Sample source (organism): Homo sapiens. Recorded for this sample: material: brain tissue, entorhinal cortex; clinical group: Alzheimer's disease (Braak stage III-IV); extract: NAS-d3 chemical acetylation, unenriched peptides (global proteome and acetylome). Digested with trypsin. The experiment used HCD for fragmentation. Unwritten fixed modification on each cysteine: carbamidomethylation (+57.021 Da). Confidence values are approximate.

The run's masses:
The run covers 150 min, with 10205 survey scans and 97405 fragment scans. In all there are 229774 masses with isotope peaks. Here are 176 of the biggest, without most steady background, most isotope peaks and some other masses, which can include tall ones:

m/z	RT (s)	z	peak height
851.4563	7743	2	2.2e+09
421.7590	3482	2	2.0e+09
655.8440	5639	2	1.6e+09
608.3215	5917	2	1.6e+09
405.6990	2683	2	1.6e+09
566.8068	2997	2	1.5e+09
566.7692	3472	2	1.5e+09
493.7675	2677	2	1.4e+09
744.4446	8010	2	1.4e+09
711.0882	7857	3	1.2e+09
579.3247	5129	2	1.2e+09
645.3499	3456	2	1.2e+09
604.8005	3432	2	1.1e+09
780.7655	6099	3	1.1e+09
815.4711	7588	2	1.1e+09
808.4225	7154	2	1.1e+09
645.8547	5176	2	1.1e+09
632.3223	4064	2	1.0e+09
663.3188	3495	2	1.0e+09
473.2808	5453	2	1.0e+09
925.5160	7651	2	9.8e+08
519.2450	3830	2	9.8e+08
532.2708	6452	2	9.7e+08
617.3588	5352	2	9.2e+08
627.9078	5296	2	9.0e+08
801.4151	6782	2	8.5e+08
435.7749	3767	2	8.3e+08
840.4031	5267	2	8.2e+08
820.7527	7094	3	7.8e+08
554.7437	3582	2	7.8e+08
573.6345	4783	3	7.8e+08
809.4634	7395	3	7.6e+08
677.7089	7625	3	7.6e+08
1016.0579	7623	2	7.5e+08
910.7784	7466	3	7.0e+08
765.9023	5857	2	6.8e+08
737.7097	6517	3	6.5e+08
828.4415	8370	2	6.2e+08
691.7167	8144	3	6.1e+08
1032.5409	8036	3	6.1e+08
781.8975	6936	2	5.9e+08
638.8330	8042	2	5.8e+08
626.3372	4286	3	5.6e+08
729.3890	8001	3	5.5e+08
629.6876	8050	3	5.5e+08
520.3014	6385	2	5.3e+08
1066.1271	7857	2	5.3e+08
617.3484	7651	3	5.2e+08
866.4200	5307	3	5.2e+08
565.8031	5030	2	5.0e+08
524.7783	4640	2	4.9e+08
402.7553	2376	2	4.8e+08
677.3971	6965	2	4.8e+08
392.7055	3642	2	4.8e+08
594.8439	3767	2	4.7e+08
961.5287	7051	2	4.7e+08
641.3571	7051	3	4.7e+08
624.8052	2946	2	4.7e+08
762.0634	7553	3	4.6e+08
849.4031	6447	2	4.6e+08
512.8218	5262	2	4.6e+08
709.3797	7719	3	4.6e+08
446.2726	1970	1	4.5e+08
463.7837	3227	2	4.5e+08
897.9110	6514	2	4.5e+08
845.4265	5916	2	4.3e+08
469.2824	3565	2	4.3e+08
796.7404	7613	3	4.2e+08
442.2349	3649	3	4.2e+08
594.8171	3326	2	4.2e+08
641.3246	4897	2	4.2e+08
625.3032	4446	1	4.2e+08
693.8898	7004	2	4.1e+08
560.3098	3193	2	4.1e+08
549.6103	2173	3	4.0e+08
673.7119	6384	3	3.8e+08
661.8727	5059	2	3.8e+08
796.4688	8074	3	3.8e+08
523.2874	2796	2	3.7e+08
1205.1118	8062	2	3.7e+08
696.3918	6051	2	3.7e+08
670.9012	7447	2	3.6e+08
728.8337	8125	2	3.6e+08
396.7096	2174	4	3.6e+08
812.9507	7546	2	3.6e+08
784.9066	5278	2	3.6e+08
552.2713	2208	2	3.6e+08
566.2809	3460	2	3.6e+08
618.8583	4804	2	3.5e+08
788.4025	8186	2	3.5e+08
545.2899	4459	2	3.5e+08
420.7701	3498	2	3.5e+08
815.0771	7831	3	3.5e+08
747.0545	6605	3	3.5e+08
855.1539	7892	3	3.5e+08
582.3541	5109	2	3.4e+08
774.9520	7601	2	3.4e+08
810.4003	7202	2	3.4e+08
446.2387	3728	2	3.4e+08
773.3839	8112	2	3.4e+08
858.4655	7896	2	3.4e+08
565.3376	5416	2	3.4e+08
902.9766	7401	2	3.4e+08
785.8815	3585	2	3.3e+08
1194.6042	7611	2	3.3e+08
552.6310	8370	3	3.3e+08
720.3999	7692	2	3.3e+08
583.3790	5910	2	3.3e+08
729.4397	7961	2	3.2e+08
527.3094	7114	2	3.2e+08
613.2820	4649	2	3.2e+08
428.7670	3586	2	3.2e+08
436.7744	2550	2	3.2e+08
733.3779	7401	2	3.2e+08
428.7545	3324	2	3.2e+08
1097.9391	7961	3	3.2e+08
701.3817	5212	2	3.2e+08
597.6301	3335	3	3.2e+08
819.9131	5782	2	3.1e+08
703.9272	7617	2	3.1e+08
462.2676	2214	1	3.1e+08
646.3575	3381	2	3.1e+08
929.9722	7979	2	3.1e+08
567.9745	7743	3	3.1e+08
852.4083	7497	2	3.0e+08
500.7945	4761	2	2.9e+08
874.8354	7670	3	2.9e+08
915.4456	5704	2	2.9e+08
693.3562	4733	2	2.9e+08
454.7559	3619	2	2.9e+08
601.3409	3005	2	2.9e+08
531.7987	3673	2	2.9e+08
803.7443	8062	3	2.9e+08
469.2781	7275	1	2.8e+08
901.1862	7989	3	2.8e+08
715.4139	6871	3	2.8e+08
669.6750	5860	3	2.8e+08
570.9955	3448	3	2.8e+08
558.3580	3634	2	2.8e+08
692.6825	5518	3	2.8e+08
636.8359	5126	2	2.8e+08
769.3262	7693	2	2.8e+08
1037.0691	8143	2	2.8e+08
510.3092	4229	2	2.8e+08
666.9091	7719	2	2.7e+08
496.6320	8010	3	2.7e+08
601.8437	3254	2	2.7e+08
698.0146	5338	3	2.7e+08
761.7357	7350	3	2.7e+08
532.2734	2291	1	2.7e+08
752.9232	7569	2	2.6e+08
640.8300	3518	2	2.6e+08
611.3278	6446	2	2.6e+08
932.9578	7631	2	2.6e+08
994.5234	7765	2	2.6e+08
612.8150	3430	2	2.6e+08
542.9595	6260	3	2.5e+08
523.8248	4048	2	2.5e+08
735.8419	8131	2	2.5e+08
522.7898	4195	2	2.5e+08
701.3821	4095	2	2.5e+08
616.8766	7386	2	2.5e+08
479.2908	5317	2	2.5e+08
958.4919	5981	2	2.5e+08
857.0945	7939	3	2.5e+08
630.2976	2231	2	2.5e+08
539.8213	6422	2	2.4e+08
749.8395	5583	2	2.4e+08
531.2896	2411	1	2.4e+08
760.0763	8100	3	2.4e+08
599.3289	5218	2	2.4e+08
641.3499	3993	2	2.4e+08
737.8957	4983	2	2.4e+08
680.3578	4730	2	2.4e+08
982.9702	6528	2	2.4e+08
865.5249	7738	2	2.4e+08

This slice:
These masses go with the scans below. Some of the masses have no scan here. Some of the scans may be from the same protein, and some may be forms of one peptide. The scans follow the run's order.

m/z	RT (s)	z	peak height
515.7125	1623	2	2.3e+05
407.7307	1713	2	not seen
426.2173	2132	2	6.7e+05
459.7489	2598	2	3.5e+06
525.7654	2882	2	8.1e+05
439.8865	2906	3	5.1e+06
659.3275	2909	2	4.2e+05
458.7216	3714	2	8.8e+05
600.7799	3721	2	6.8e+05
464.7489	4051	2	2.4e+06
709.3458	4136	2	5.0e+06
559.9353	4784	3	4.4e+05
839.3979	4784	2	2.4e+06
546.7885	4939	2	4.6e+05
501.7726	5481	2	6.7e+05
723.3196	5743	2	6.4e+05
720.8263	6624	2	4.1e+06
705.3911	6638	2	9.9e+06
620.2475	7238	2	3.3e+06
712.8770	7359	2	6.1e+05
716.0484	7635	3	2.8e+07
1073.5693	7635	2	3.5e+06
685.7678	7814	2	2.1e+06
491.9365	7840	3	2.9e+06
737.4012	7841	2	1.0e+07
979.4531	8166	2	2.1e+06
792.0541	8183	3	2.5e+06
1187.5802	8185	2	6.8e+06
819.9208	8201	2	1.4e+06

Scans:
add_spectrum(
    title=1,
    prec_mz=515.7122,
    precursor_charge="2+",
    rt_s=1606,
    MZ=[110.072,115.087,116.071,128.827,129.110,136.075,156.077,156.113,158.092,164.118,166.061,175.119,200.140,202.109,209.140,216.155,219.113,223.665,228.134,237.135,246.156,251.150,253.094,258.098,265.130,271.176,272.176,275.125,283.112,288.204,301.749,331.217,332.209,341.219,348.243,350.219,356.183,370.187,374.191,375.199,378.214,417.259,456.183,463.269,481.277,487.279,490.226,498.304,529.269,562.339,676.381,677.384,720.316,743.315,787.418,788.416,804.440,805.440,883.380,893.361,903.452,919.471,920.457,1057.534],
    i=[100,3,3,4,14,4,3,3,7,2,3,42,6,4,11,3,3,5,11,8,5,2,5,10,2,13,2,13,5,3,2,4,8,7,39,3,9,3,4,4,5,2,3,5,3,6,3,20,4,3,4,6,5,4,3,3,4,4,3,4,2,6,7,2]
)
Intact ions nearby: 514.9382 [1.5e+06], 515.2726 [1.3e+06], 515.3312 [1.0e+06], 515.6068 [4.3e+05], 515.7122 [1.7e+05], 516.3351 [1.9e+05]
Annotation:
175.119	y1
158.092	y1-NH3
246.156	y2
720.316	y6
283.112	a2
375.199	y3
136.075	Imm-Y
490.226	y4
883.380	y7
Candidates:
1. M[+15.9949]YTEDEAR 0.99
Source protein: Acylphosphatase-2 (ACYP2, P14621)

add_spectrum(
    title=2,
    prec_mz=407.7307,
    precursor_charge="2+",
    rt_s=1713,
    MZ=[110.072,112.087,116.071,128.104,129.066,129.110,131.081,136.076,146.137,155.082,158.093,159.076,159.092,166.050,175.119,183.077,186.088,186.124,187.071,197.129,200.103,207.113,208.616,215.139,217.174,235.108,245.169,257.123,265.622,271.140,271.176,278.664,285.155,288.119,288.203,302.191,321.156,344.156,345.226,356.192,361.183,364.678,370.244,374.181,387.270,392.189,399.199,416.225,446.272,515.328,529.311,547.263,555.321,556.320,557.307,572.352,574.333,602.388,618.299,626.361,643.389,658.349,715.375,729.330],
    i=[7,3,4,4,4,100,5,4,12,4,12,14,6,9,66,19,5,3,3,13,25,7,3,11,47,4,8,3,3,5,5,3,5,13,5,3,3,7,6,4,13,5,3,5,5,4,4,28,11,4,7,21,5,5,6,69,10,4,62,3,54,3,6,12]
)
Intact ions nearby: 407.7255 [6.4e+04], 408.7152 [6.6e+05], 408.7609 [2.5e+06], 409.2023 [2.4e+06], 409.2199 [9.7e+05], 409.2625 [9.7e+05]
Annotation:
572.352	y5
175.119	y1
158.093	y1-NH3
387.270	y3
555.321	y5-NH3
515.328	y4
370.244	y3-NH3
112.087	Imm-R-NH3
Candidates:
1. QNGQLVR 0.65
Source protein: Mitochondrial fission factor (MFF, Q9GZY8), if the peptide is right

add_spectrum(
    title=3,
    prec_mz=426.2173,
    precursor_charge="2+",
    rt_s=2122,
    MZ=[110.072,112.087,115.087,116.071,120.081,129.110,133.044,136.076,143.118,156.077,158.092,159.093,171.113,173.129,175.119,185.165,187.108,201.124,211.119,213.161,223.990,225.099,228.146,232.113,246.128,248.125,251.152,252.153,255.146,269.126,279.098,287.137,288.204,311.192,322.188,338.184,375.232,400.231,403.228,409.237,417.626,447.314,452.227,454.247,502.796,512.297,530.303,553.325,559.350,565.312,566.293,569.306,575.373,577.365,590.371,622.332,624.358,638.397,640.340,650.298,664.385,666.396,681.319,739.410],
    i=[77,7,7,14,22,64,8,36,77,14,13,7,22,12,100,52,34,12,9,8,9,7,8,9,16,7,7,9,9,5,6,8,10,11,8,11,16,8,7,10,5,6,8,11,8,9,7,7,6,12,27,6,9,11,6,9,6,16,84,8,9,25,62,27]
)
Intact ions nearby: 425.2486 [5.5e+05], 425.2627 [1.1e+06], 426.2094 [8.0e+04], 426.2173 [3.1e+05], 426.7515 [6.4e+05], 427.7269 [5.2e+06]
Annotation:
175.119	y1
143.118	a2
681.319	y5
136.076	Imm-Y
566.293	y4
171.113	b2
158.092	y1-NH3
287.137	y2-NH3
112.087	Imm-R-NH3
403.228	y3
Candidates:
1. AVDYVER 0.90
Source protein: Syntaxin-1A (STX1A, Q16623)

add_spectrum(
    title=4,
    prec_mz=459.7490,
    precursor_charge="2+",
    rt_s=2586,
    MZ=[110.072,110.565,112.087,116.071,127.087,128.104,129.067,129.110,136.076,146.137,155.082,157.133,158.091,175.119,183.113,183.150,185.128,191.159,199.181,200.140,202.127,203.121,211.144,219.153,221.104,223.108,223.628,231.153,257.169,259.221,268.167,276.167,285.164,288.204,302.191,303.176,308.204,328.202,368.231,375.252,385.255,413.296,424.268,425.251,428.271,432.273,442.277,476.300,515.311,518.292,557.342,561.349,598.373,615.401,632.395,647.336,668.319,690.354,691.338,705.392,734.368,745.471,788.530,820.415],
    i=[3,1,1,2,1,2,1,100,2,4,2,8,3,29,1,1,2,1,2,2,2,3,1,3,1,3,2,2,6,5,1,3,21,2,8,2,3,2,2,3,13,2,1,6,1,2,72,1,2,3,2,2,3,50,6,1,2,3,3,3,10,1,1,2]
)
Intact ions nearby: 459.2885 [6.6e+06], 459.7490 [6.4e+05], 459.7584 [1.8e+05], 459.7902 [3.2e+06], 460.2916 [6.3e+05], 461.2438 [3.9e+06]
Annotation:
175.119	y1
734.368	y6
157.133	a2
158.091	y1-NH3
276.167	y2
518.292	y4
185.128	b2
112.087	Imm-R-NH3
647.336	y5
Candidates:
1. ALSEIETR 0.65
Source protein: Syntaxin-1A (STX1A, Q16623), if the peptide is right

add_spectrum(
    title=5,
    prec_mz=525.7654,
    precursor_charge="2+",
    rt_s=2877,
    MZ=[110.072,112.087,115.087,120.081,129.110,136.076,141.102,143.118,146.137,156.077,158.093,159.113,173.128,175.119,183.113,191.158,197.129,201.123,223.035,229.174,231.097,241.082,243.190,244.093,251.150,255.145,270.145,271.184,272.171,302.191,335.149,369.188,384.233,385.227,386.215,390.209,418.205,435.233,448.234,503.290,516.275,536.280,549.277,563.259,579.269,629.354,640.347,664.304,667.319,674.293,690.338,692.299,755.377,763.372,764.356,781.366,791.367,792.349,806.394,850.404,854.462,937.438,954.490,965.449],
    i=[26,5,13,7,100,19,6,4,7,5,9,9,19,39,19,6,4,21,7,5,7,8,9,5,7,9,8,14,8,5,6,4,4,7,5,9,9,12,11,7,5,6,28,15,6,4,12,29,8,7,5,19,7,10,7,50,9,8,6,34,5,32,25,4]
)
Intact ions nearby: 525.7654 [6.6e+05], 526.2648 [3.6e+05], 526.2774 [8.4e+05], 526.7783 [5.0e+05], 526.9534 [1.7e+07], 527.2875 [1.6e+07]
Annotation:
175.119	y1
850.404	y7
937.438	y8
664.304	y5
549.277	y4
201.123	b2
173.128	a2
183.113	b2-H2O
136.076	Imm-Y
763.372	y6
158.093	y1-NH3
255.145	y2-NH3
270.145	b3-H2O
272.171	y2
112.087	Imm-R-NH3
386.215	y3
369.188	y3-NH3
Candidates:
1. ISSVDYNPR 0.99
Source protein: Adhesion G protein-coupled receptor L1 (ADGRL1, O94910)

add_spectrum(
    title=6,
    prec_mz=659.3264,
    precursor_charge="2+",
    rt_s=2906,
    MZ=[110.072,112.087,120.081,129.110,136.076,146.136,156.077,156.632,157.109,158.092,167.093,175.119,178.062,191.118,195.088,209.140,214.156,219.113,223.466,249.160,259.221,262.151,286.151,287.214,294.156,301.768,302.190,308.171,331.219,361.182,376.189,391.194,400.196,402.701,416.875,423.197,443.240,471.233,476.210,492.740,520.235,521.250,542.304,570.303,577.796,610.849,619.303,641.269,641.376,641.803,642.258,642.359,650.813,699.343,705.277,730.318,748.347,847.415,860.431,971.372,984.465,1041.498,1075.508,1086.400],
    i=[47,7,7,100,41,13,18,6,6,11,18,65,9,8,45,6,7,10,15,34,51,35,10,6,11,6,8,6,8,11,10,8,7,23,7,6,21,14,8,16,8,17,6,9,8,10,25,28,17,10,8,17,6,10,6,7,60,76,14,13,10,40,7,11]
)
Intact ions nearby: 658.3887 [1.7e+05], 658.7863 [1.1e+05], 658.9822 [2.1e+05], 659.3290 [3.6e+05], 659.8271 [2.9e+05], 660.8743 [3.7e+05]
Annotation:
847.415	y7
175.119	y1
748.347	y6
110.072	Imm-H
195.088	internal GH
136.076	Imm-Y
1041.498	y9
262.151	y2
249.160	a2
619.303	y5
443.240	a4
167.093	internal GH-CO
521.250	y9²⁺
492.740	y8²⁺
471.233	b4
294.156	internal GHV
158.092	y1-NH3
984.465	y8
699.343	b6
570.303	b5
520.235	y4
391.194	y3
577.796	y10²⁺
112.087	Imm-R-NH3
157.109	y1-H2O
308.171	internal LGH
423.197	internal GHVE
650.813	precursor-NH3²⁺
542.304	a5
Candidates:
1. YLGHVEVEESR 0.99
Source protein: Numb-like protein (NUMBL, Q9Y6R0)

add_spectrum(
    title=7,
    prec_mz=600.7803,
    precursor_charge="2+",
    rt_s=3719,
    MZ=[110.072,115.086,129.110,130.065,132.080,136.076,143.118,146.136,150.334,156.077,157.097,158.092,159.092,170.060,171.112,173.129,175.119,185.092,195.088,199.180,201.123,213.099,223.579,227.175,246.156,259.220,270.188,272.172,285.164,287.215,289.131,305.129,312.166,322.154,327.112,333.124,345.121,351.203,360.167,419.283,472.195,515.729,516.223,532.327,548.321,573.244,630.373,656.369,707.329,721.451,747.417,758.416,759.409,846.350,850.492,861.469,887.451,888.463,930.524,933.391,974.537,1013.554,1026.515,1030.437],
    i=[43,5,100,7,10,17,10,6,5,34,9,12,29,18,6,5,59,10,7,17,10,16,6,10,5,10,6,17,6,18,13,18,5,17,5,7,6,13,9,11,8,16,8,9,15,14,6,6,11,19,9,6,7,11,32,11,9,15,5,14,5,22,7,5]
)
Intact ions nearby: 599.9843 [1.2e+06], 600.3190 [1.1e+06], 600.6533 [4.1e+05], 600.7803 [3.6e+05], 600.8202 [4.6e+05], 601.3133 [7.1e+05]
Annotation:
110.072	Imm-H
156.077	y1
515.729	y9²⁺
213.099	y2
573.244	y5
933.391	y8
846.350	y7
143.118	a2
472.195	y4
195.088	y2-H2O
345.121	internal PSC
171.112	b2
1030.437	y9
312.166	y3
327.112	internal PSC-H2O
Candidates:
1. VAPSCLTCVGH 0.99
Source protein: Prolow-density lipoprotein receptor-related protein 1 (LRP1, Q07954)

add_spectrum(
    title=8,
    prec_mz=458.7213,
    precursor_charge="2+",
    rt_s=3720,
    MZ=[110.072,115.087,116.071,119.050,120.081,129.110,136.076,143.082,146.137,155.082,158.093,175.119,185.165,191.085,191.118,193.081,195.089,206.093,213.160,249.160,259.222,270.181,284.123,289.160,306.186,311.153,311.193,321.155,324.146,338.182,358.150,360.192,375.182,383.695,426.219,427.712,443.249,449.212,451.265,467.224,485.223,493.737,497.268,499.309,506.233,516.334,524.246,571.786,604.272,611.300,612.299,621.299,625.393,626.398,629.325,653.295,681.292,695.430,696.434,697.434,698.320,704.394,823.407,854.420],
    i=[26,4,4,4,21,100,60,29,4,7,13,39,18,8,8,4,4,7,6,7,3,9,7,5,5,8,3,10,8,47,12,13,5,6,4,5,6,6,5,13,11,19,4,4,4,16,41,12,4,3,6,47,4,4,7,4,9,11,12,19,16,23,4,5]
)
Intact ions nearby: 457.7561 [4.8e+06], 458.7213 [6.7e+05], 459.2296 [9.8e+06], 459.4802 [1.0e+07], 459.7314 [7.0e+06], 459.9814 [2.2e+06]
Annotation:
136.076	Imm-Y
175.119	y1
120.081	Imm-F
698.320	y5
158.093	y1-NH3
681.292	y5-NH3
191.118	a2
611.300	y4
Candidates:
1. AFSYICR 0.45
Source protein: Numb-like protein (NUMBL, Q9Y6R0) (or a close relative), if the peptide is right

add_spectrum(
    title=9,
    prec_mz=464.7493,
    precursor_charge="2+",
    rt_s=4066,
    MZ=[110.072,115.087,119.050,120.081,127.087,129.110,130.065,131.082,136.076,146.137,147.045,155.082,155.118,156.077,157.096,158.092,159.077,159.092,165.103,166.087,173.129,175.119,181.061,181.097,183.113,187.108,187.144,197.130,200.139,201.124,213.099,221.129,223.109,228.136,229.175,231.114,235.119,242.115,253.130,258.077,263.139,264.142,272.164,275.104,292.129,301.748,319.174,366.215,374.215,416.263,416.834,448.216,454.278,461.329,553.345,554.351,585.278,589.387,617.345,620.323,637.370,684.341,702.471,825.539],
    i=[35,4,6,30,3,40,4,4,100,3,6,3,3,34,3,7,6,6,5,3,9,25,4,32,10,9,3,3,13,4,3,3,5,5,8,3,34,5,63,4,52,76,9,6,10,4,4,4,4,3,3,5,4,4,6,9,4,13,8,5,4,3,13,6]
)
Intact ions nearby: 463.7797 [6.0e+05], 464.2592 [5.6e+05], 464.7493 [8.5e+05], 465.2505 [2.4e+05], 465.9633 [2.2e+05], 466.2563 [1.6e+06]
Annotation:
136.076	Imm-Y
253.130	y2
110.072	Imm-H
156.077	y1
235.119	y2-H2O
292.129	b2
275.104	b2-NH3
366.215	y3
637.370	y6
374.215	y7-H2O²⁺
Candidates:
1. YQSALLPH 0.90
Source protein: Transmembrane protein 126A (TMEM126A, Q9H061)

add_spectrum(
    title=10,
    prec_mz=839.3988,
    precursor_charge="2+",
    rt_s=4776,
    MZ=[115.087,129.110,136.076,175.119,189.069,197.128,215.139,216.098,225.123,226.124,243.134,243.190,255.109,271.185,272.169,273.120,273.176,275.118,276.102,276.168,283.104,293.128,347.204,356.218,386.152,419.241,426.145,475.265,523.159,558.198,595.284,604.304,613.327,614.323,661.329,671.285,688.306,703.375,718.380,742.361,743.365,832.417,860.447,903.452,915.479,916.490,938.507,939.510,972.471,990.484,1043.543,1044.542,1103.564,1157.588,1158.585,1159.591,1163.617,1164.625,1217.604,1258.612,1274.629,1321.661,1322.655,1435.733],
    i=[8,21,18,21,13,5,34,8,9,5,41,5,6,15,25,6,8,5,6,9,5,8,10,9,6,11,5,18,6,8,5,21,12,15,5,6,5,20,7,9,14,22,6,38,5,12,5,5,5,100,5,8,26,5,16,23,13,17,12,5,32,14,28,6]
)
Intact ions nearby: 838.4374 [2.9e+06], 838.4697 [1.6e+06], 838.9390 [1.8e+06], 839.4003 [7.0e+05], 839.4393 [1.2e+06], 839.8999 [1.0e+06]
Annotation:
990.484	y9
903.452	y8
1274.629	y12
1103.564	y10
832.417	y7
175.119	y1
604.304	y5
703.375	y6
475.265	y4
189.069	b2
1217.604	y11
347.204	y3
276.168	y2
216.098	internal SQ
558.198	b6-NH3
276.102	b3
255.109	internal GSQ-H2O
671.285	b7-NH3
386.152	b4-H2O
273.120	internal GSQ
972.471	y9-H2O
688.306	b7
Candidates:
1. MGSQGNLSAEVEQATR 0.99
Source protein: V-type proton ATPase subunit G 2 (ATP6V1G2, O95670)

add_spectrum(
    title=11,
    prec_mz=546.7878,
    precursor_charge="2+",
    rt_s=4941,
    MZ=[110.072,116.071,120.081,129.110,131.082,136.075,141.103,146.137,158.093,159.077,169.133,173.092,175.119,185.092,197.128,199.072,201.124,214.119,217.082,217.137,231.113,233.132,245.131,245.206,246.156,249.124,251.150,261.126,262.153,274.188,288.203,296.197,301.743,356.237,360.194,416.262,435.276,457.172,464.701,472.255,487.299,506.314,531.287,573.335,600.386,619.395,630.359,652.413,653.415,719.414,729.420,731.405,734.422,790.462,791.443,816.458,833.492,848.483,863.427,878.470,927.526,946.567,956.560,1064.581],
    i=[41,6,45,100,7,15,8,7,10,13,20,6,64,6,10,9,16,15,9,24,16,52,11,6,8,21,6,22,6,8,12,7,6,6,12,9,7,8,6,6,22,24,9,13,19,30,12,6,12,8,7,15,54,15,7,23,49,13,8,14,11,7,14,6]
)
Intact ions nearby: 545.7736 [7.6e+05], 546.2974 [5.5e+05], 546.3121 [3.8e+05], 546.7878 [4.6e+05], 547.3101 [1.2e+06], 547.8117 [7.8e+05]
Annotation:
175.119	y1
120.081	Imm-F
816.458	y7
487.299	y4
249.124	a2
600.386	y5
158.093	y1-NH3
246.156	y2
729.420	y6
Candidates:
1. EFSEIQLAR 0.90
Source protein: Monofunctional C1-tetrahydrofolate synthase, mitochondrial (MTHFD1L, Q6UB35)
Looks chimeric with: VNFTVDQIR/2 at m/z 546.30, with b2 214.119, y2 288.203, y3 416.262, y4 531.287, y5 630.359, y6 731.405, y7 878.470

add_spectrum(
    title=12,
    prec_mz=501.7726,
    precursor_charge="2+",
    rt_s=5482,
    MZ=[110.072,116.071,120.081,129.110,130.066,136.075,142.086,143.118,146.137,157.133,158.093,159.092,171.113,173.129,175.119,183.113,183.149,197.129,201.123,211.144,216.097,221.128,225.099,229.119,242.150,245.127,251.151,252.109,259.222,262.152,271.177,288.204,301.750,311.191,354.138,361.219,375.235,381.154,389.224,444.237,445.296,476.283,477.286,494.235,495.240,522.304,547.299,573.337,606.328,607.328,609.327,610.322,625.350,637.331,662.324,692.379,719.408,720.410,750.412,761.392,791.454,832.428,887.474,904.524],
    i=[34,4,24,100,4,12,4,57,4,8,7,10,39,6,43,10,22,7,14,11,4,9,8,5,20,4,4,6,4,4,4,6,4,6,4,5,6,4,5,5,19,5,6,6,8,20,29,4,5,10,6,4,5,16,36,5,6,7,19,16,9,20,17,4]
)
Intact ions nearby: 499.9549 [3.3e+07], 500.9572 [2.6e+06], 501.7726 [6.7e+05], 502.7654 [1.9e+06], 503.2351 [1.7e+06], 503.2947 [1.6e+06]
Annotation:
143.118	a2
175.119	y1
171.113	b2
662.324	y5
547.299	y4
832.428	y7
242.150	b3
761.392	y6
159.092	Imm-W
158.093	y1-NH3
361.219	y3
245.127	y2-NH3
262.152	y2
Candidates:
1. GLAVDWVSR 0.99
Source protein: Prolow-density lipoprotein receptor-related protein 1 (LRP1, Q07954) (or a close relative)

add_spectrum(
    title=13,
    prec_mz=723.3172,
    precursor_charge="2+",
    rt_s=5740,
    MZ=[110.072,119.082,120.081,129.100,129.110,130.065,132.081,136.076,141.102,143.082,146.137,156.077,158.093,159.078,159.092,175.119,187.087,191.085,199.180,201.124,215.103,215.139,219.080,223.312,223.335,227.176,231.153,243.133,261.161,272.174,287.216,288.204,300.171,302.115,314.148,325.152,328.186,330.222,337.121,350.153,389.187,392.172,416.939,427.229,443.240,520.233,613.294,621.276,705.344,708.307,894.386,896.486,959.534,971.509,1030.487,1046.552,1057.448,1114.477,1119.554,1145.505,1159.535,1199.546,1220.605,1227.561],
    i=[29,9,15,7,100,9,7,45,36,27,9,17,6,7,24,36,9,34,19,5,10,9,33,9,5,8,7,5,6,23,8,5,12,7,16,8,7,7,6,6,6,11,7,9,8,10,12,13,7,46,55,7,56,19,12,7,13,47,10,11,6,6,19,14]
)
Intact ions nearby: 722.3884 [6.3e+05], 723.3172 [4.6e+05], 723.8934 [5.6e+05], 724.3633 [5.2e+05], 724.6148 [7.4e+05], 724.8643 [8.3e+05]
Annotation:
894.386	y7
1114.477	y9
708.307	y6
136.076	Imm-Y
175.119	y1
191.085	a2
219.080	b2
159.092	Imm-W
314.148	b3-H2O
1227.561	y10
621.276	y5
1057.448	y8
392.172	y3
520.233	y4
158.093	y1-NH3
389.187	b4
Candidates:
1. SMLGYWSTQGCR 0.99
Source protein: Adhesion G protein-coupled receptor L1 (ADGRL1, O94910)

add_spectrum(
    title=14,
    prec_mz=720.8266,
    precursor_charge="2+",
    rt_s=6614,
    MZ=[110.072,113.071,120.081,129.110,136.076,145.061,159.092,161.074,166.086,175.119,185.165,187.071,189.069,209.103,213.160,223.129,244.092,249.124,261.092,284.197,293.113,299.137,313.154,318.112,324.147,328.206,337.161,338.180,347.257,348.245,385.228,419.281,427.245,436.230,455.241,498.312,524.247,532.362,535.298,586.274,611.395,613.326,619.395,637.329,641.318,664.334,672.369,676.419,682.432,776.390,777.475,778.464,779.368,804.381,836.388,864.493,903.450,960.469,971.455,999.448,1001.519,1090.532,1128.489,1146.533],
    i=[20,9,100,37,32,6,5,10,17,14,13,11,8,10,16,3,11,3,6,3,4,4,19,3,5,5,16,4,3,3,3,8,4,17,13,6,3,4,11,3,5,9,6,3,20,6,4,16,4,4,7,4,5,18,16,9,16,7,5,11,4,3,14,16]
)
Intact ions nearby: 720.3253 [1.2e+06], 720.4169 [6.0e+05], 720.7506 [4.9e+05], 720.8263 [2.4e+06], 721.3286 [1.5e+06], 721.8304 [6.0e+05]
Annotation:
120.081	Imm-F
136.076	Imm-Y
110.072	Imm-H
313.154	y2
436.230	b4
166.086	y1
836.388	b8
337.161	b3
1128.489	b10
535.298	b5
999.448	b9
209.103	b2
664.334	b6
971.455	a9
779.368	b7
293.113	internal YE
Candidates:
1. AHQVVEDGYEFF 0.99
Source protein: Serine/threonine-protein phosphatase PP1-alpha catalytic subunit (PPP1CA, P62136) (or a close relative)

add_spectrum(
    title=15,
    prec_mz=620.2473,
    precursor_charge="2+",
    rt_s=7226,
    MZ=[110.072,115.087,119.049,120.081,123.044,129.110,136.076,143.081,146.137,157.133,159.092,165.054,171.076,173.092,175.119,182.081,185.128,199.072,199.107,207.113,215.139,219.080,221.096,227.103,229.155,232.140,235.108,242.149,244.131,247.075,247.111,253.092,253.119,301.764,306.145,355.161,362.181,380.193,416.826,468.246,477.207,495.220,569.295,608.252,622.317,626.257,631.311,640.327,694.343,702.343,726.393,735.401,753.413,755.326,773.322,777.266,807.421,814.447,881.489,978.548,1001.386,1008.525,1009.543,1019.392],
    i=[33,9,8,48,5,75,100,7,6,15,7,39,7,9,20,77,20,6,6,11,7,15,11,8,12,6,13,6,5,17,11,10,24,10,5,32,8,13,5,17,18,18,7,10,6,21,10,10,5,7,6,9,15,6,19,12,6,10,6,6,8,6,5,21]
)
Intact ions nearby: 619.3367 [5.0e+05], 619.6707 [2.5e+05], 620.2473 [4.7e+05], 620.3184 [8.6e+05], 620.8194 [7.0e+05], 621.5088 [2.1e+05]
Annotation:
120.081	Imm-F
110.072	Imm-H
1019.392	b8
626.257	b5
773.322	b6
477.207	b4-H2O
495.220	b4
380.193	b3
221.096	y2
608.252	b5-H2O
362.181	b3-H2O
1001.386	b8-H2O
215.139	a2
755.326	b6-H2O
Candidates:
1. ELHDMFMDMA 0.99
Source protein: Syntaxin-1A (STX1A, Q16623)

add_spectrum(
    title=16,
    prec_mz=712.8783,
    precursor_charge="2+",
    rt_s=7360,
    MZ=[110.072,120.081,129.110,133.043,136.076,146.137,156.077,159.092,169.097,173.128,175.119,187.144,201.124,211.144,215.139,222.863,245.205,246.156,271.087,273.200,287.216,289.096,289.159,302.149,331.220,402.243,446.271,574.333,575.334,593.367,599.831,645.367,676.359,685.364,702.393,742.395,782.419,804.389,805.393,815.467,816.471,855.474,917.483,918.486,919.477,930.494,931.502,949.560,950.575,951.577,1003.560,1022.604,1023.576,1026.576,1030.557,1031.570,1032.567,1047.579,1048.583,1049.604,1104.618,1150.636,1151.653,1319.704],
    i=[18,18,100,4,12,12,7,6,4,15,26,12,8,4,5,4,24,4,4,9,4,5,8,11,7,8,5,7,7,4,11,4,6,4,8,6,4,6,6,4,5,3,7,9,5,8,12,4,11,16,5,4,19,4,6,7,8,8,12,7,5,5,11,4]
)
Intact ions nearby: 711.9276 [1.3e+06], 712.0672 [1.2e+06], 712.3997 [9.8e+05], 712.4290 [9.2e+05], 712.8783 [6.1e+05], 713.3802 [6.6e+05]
Annotation:
175.119	y1
1023.576	y9
742.395	y6
159.092	Imm-W
289.096	b2
133.043	Imm-C(cam)
685.364	y5
271.087	b2-H2O
855.474	y7
Candidates:
1. QCLPALGLWNPR 0.70
Source protein: Adhesion G protein-coupled receptor L1 (ADGRL1, O94910), if the peptide is right

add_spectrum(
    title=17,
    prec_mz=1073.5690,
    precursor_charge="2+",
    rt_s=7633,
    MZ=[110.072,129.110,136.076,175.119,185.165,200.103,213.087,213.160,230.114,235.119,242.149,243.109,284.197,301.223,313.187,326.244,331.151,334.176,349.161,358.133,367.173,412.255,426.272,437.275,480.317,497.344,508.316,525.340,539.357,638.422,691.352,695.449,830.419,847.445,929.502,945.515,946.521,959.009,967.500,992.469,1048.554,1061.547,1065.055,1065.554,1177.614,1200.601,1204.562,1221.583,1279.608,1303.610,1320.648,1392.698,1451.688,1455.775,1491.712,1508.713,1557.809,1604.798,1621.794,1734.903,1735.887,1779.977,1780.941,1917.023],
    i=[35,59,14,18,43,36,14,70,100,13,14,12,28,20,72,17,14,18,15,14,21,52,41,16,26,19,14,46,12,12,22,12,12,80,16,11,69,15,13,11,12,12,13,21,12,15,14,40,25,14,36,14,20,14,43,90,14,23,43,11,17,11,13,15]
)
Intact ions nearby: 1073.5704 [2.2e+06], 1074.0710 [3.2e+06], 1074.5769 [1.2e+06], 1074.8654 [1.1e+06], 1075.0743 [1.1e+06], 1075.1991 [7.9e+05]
Annotation:
230.114	y2
1508.713	y13
847.445	y7
313.187	internal LAQ
213.160	b2
946.521	y8
412.255	b4
525.340	b5
1621.794	y14
185.165	a2
426.272	internal LAQL
1221.583	y10
200.103	internal AQ
1320.648	y11
110.072	Imm-H
284.197	b3
691.352	y6
367.173	y3
1065.554	precursor-NH3²⁺ M+1
1451.688	y12
497.344	a5
929.502	y8-NH3
349.161	y3-H2O
1200.601	b11
959.009	b17²⁺
1917.023	b17
213.087	y2-NH3
1303.610	y11-NH3
508.316	b5-NH3
1204.562	y10-NH3
242.149	internal QL
1455.775	b13
967.500	y17²⁺
1065.055	precursor-NH3²⁺
235.119	internal HP
1061.547	y9
638.422	b6
695.449	b7
830.419	y7-NH3
1779.977	b16
Candidates:
1. VLAQLLGMVCDVRPQVHPN 0.99
Source protein: V-type proton ATPase subunit G 2 (ATP6V1G2, O95670)

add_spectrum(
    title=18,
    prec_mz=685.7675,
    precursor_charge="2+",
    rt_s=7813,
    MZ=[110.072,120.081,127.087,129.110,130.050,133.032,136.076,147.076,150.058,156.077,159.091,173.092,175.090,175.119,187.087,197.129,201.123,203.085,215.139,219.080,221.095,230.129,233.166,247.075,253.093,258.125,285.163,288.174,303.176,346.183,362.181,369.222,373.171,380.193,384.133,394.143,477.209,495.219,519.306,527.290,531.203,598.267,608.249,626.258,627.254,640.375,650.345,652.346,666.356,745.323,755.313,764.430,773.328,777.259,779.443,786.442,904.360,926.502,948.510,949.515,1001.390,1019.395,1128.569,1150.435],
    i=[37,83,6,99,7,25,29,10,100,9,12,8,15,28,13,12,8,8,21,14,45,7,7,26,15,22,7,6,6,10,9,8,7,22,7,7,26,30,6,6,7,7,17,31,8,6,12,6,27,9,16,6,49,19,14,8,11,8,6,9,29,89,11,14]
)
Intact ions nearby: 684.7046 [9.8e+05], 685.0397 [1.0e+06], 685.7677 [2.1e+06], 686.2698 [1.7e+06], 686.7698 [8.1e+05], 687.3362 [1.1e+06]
Relative to scan 15, this peptide measures about 131.04 Da heavier. The peaks in common include scan 15's b3, b4, b5, b6 and b8.
Annotation:
150.058	y1
1019.395	b8
120.081	Imm-F
773.328	b6
221.095	y2
110.072	Imm-H
626.258	b5
495.219	b4
1001.390	b8-H2O
477.209	b4-H2O
247.075	internal DM
380.193	b3
215.139	a2
608.249	b5-H2O
755.313	b6-H2O
253.093	internal HD
219.080	internal DM-CO
1150.435	b9
904.360	b7
362.181	b3-H2O
203.085	y2-H2O
531.203	internal HDMF
394.143	internal DMF
598.267	a5
384.133	internal HDM
Candidates:
1. ELHDMFMDMAM 0.99
Source protein: Syntaxin-1A (STX1A, Q16623)

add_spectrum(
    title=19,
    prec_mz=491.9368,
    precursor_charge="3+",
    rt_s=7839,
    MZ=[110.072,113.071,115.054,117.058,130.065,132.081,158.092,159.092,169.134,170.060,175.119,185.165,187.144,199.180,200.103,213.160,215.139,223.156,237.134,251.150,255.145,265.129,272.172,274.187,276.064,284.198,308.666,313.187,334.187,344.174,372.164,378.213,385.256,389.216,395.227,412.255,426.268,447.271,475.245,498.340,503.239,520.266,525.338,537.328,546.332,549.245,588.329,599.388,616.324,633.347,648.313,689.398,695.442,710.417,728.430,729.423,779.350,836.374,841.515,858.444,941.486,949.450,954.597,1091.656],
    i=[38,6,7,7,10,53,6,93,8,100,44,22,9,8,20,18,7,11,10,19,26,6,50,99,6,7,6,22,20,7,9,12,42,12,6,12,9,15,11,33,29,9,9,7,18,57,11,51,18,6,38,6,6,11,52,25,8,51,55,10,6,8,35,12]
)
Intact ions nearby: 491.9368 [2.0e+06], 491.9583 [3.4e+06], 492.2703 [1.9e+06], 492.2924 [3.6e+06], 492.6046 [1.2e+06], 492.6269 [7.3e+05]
Compared with scan 17, the neutral mass is about 672.33 Da lighter. Recurring here: scan 17's b2, b3, b4, b5 and b7. Shifted by that mass: that scan's y8 to 274.187 (y2 here), y9 to 389.216 (y3 here), y10 to 549.245 (y4 here), y11 to 648.313 (y5 here), y12 to 779.350 (y6 here).
Annotation:
274.187	y2
549.245	y4
836.374	y7
175.119	y1
648.313	y5
313.187	internal LAQ
185.165	a2
213.160	b2
389.216	y3
412.255	b4
525.338	b5
426.268	internal LAQL
779.350	y6
284.198	b3
695.442	b7
158.092	y1-NH3
395.227	b4-NH3
Candidates:
1. VLAQLLGMVCDVR 0.99
Source protein: V-type proton ATPase subunit G 2 (ATP6V1G2, O95670)

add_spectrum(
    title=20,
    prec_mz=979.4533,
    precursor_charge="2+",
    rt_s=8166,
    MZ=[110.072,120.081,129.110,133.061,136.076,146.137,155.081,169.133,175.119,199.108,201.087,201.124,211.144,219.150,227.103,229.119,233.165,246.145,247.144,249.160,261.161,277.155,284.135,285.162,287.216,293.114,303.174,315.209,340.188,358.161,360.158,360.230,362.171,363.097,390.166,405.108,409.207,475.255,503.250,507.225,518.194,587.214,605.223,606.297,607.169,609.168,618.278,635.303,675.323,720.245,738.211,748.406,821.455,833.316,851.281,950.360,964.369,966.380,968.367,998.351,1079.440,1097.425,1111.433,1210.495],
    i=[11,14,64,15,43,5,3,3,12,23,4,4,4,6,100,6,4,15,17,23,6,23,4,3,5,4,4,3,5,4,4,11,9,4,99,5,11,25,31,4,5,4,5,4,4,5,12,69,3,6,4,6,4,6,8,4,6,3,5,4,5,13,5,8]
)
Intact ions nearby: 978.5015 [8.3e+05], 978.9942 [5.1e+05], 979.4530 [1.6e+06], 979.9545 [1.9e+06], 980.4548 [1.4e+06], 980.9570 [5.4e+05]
Annotation:
390.166	internal PEY
635.303	y5
136.076	Imm-Y
503.250	internal IPEY
247.144	b2
246.145	y2
133.061	y1
120.081	Imm-F
1097.425	b9
618.278	y5-NH3
360.230	b3
409.207	y3
1210.495	b10
219.150	a2
229.119	y2-NH3
518.194	internal CDEL
405.108	internal CDE
340.188	internal IPE
358.161	internal DEL
606.297	b5
363.097	internal DSC
360.158	internal IMD
507.225	internal FIMD
675.323	b6-H2O
Candidates:
1. VFIMDSCDELIPEYLN 0.98
Source protein: Heat shock protein HSP 90-beta (HSP90AB1, P08238) (or a close relative)

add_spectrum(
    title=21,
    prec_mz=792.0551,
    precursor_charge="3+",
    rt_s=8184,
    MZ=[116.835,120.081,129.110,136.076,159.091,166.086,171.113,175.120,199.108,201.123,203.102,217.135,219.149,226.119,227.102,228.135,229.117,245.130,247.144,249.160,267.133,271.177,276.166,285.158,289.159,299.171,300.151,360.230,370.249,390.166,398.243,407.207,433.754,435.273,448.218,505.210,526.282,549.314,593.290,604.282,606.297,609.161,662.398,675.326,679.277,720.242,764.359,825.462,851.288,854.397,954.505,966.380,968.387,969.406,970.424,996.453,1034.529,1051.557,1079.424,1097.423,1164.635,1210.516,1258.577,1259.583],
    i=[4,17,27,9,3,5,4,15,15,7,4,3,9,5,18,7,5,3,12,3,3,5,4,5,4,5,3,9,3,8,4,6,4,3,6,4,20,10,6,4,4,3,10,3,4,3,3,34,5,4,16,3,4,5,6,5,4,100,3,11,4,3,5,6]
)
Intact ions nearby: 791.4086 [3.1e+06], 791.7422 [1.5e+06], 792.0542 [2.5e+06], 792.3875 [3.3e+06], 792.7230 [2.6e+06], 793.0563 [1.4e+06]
Against scan 20, this peptide measures about 416.25 Da heavier. Shared peaks include that scan's b2, b3, b5, b9 and b10. Moved by the same mass: that scan's y1 to 549.314 (y4 here), y2 to 662.398 (y5 here), y3 to 825.462 (y6 here), y5 to 1051.557 (y8 here).
Annotation:
1051.557	y8
825.462	y6
526.282	y8²⁺
227.102	internal PE
120.081	Imm-F
954.505	y7
175.120	y1
199.108	internal PE-CO
247.144	b2
1097.423	b9
549.314	y4
662.398	y5
360.230	b3
219.149	a2
136.076	Imm-Y
390.166	internal PEY
228.135	internal LN
271.177	y2-NH3
968.387	b8
606.297	b5
1034.529	y8-NH3
1164.635	y9
435.273	y3
764.359	internal PEYLNF
1210.516	b10
675.326	b6-H2O
217.135	internal IM-CO
245.130	internal IM
1079.424	b9-H2O
Candidates:
1. VFIMDSCDELIPEYLNFIR 0.99
Source protein: Heat shock protein HSP 90-beta (HSP90AB1, P08238)

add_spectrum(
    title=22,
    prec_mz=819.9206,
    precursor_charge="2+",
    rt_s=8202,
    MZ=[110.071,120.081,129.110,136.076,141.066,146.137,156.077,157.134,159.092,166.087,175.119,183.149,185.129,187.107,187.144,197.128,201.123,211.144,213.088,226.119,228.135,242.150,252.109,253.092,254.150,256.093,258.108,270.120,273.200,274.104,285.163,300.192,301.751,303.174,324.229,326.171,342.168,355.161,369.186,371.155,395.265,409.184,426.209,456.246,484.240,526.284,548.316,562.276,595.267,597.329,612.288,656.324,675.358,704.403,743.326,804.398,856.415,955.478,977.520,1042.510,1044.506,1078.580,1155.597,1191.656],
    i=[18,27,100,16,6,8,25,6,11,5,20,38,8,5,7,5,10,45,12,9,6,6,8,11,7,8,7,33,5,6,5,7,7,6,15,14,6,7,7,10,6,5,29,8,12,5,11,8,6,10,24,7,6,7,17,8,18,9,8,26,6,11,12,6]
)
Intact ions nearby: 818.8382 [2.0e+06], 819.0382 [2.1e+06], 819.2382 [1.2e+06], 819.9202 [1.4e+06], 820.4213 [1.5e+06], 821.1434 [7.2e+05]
Annotation:
270.120	y2
426.209	y4
1042.510	y9
156.077	y1
612.288	y5
110.071	Imm-H
856.415	y7
743.326	y6
324.229	internal PLL
326.171	internal DPL
484.240	b5
1155.597	y10
253.092	y2-NH3
159.092	Imm-W
371.155	b4
597.329	b6
955.478	y8
256.093	b3-H2O
456.246	a5
252.109	y2-H2O
369.186	y3
300.192	internal LSV
141.066	b2-H2O
595.267	y5-NH3
274.104	b3
409.184	y4-NH3
Candidates:
1. ASDPLLSVLMWGVNH 0.99
Source protein: Phosphatidylinositol 5-phosphate 4-kinase type-2 alpha (PIP4K2A, P48426)

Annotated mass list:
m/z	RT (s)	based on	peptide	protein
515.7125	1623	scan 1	M[+15.9949]YTEDEAR	ACYP2
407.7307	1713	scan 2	QNGQLVR (uncertain)	MFF, if the peptide is right
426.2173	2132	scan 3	AVDYVER	STX1A
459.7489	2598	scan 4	ALSEIETR (uncertain)	STX1A, if the peptide is right
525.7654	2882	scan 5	ISSVDYNPR	ADGRL1
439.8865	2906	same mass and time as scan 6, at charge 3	YLGHVEVEESR	NUMBL
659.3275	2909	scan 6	YLGHVEVEESR	NUMBL
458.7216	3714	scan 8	AFSYICR (only a guess)	NUMBL (or a close relative), if the peptide is right
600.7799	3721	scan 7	VAPSCLTCVGH	LRP1
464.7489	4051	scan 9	YQSALLPH	TMEM126A
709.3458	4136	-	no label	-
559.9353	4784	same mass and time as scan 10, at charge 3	MGSQGNLSAEVEQATR	ATP6V1G2
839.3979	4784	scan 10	MGSQGNLSAEVEQATR	ATP6V1G2
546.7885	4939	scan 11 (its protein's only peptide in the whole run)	EFSEIQLAR	MTHFD1L (rests on one peptide)
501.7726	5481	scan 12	GLAVDWVSR	LRP1 (or a close relative)
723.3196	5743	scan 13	SMLGYWSTQGCR	ADGRL1
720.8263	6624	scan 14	AHQVVEDGYEFF	PPP1CA (or a close relative)
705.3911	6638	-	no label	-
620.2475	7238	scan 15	ELHDMFMDMA	STX1A
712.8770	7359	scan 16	QCLPALGLWNPR (uncertain)	ADGRL1, if the peptide is right
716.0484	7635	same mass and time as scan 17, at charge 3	VLAQLLGMVCDVRPQVHPN	ATP6V1G2
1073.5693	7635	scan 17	VLAQLLGMVCDVRPQVHPN	ATP6V1G2
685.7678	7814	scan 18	ELHDMFMDMAM	STX1A
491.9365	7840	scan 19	VLAQLLGMVCDVR	ATP6V1G2
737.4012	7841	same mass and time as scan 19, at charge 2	VLAQLLGMVCDVR	ATP6V1G2
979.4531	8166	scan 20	VFIMDSCDELIPEYLN	HSP90AB1 (or a close relative)
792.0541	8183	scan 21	VFIMDSCDELIPEYLNFIR	HSP90AB1
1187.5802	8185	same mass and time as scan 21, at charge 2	VFIMDSCDELIPEYLNFIR	HSP90AB1
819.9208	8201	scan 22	ASDPLLSVLMWGVNH	PIP4K2A

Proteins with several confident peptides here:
- Scans 3, 15 and 18: 3 peptides of Syntaxin-1A (STX1A, Q16623). These scans cover residues 211-221 and 240-246 of its 288 residues. Scan 4 may belong here too.
- Scans 5 and 13: 2 peptides of Adhesion G protein-coupled receptor L1 (ADGRL1, O94910). These scans cover residues 369-377 and 811-822 of its 1474 residues. Scan 16 may belong here too.
- Scans 7 and 12: 2 peptides of Prolow-density lipoprotein receptor-related protein 1 (LRP1, Q07954). These scans cover residues 1662-1670 and 4370-4380 of its 4544 residues. 1 of the peptides could also come from a close relative.
- Scans 10, 17 and 19: 3 peptides of V-type proton ATPase subunit G 2 (ATP6V1G2, O95670). These scans cover residues 63-78 and 95-113 of its 118 residues.
- Scans 20 and 21: 2 peptides of Heat shock protein HSP 90-beta (HSP90AB1, P08238). These scans cover residues 360-378 of its 724 residues. 1 of the peptides could also come from a close relative.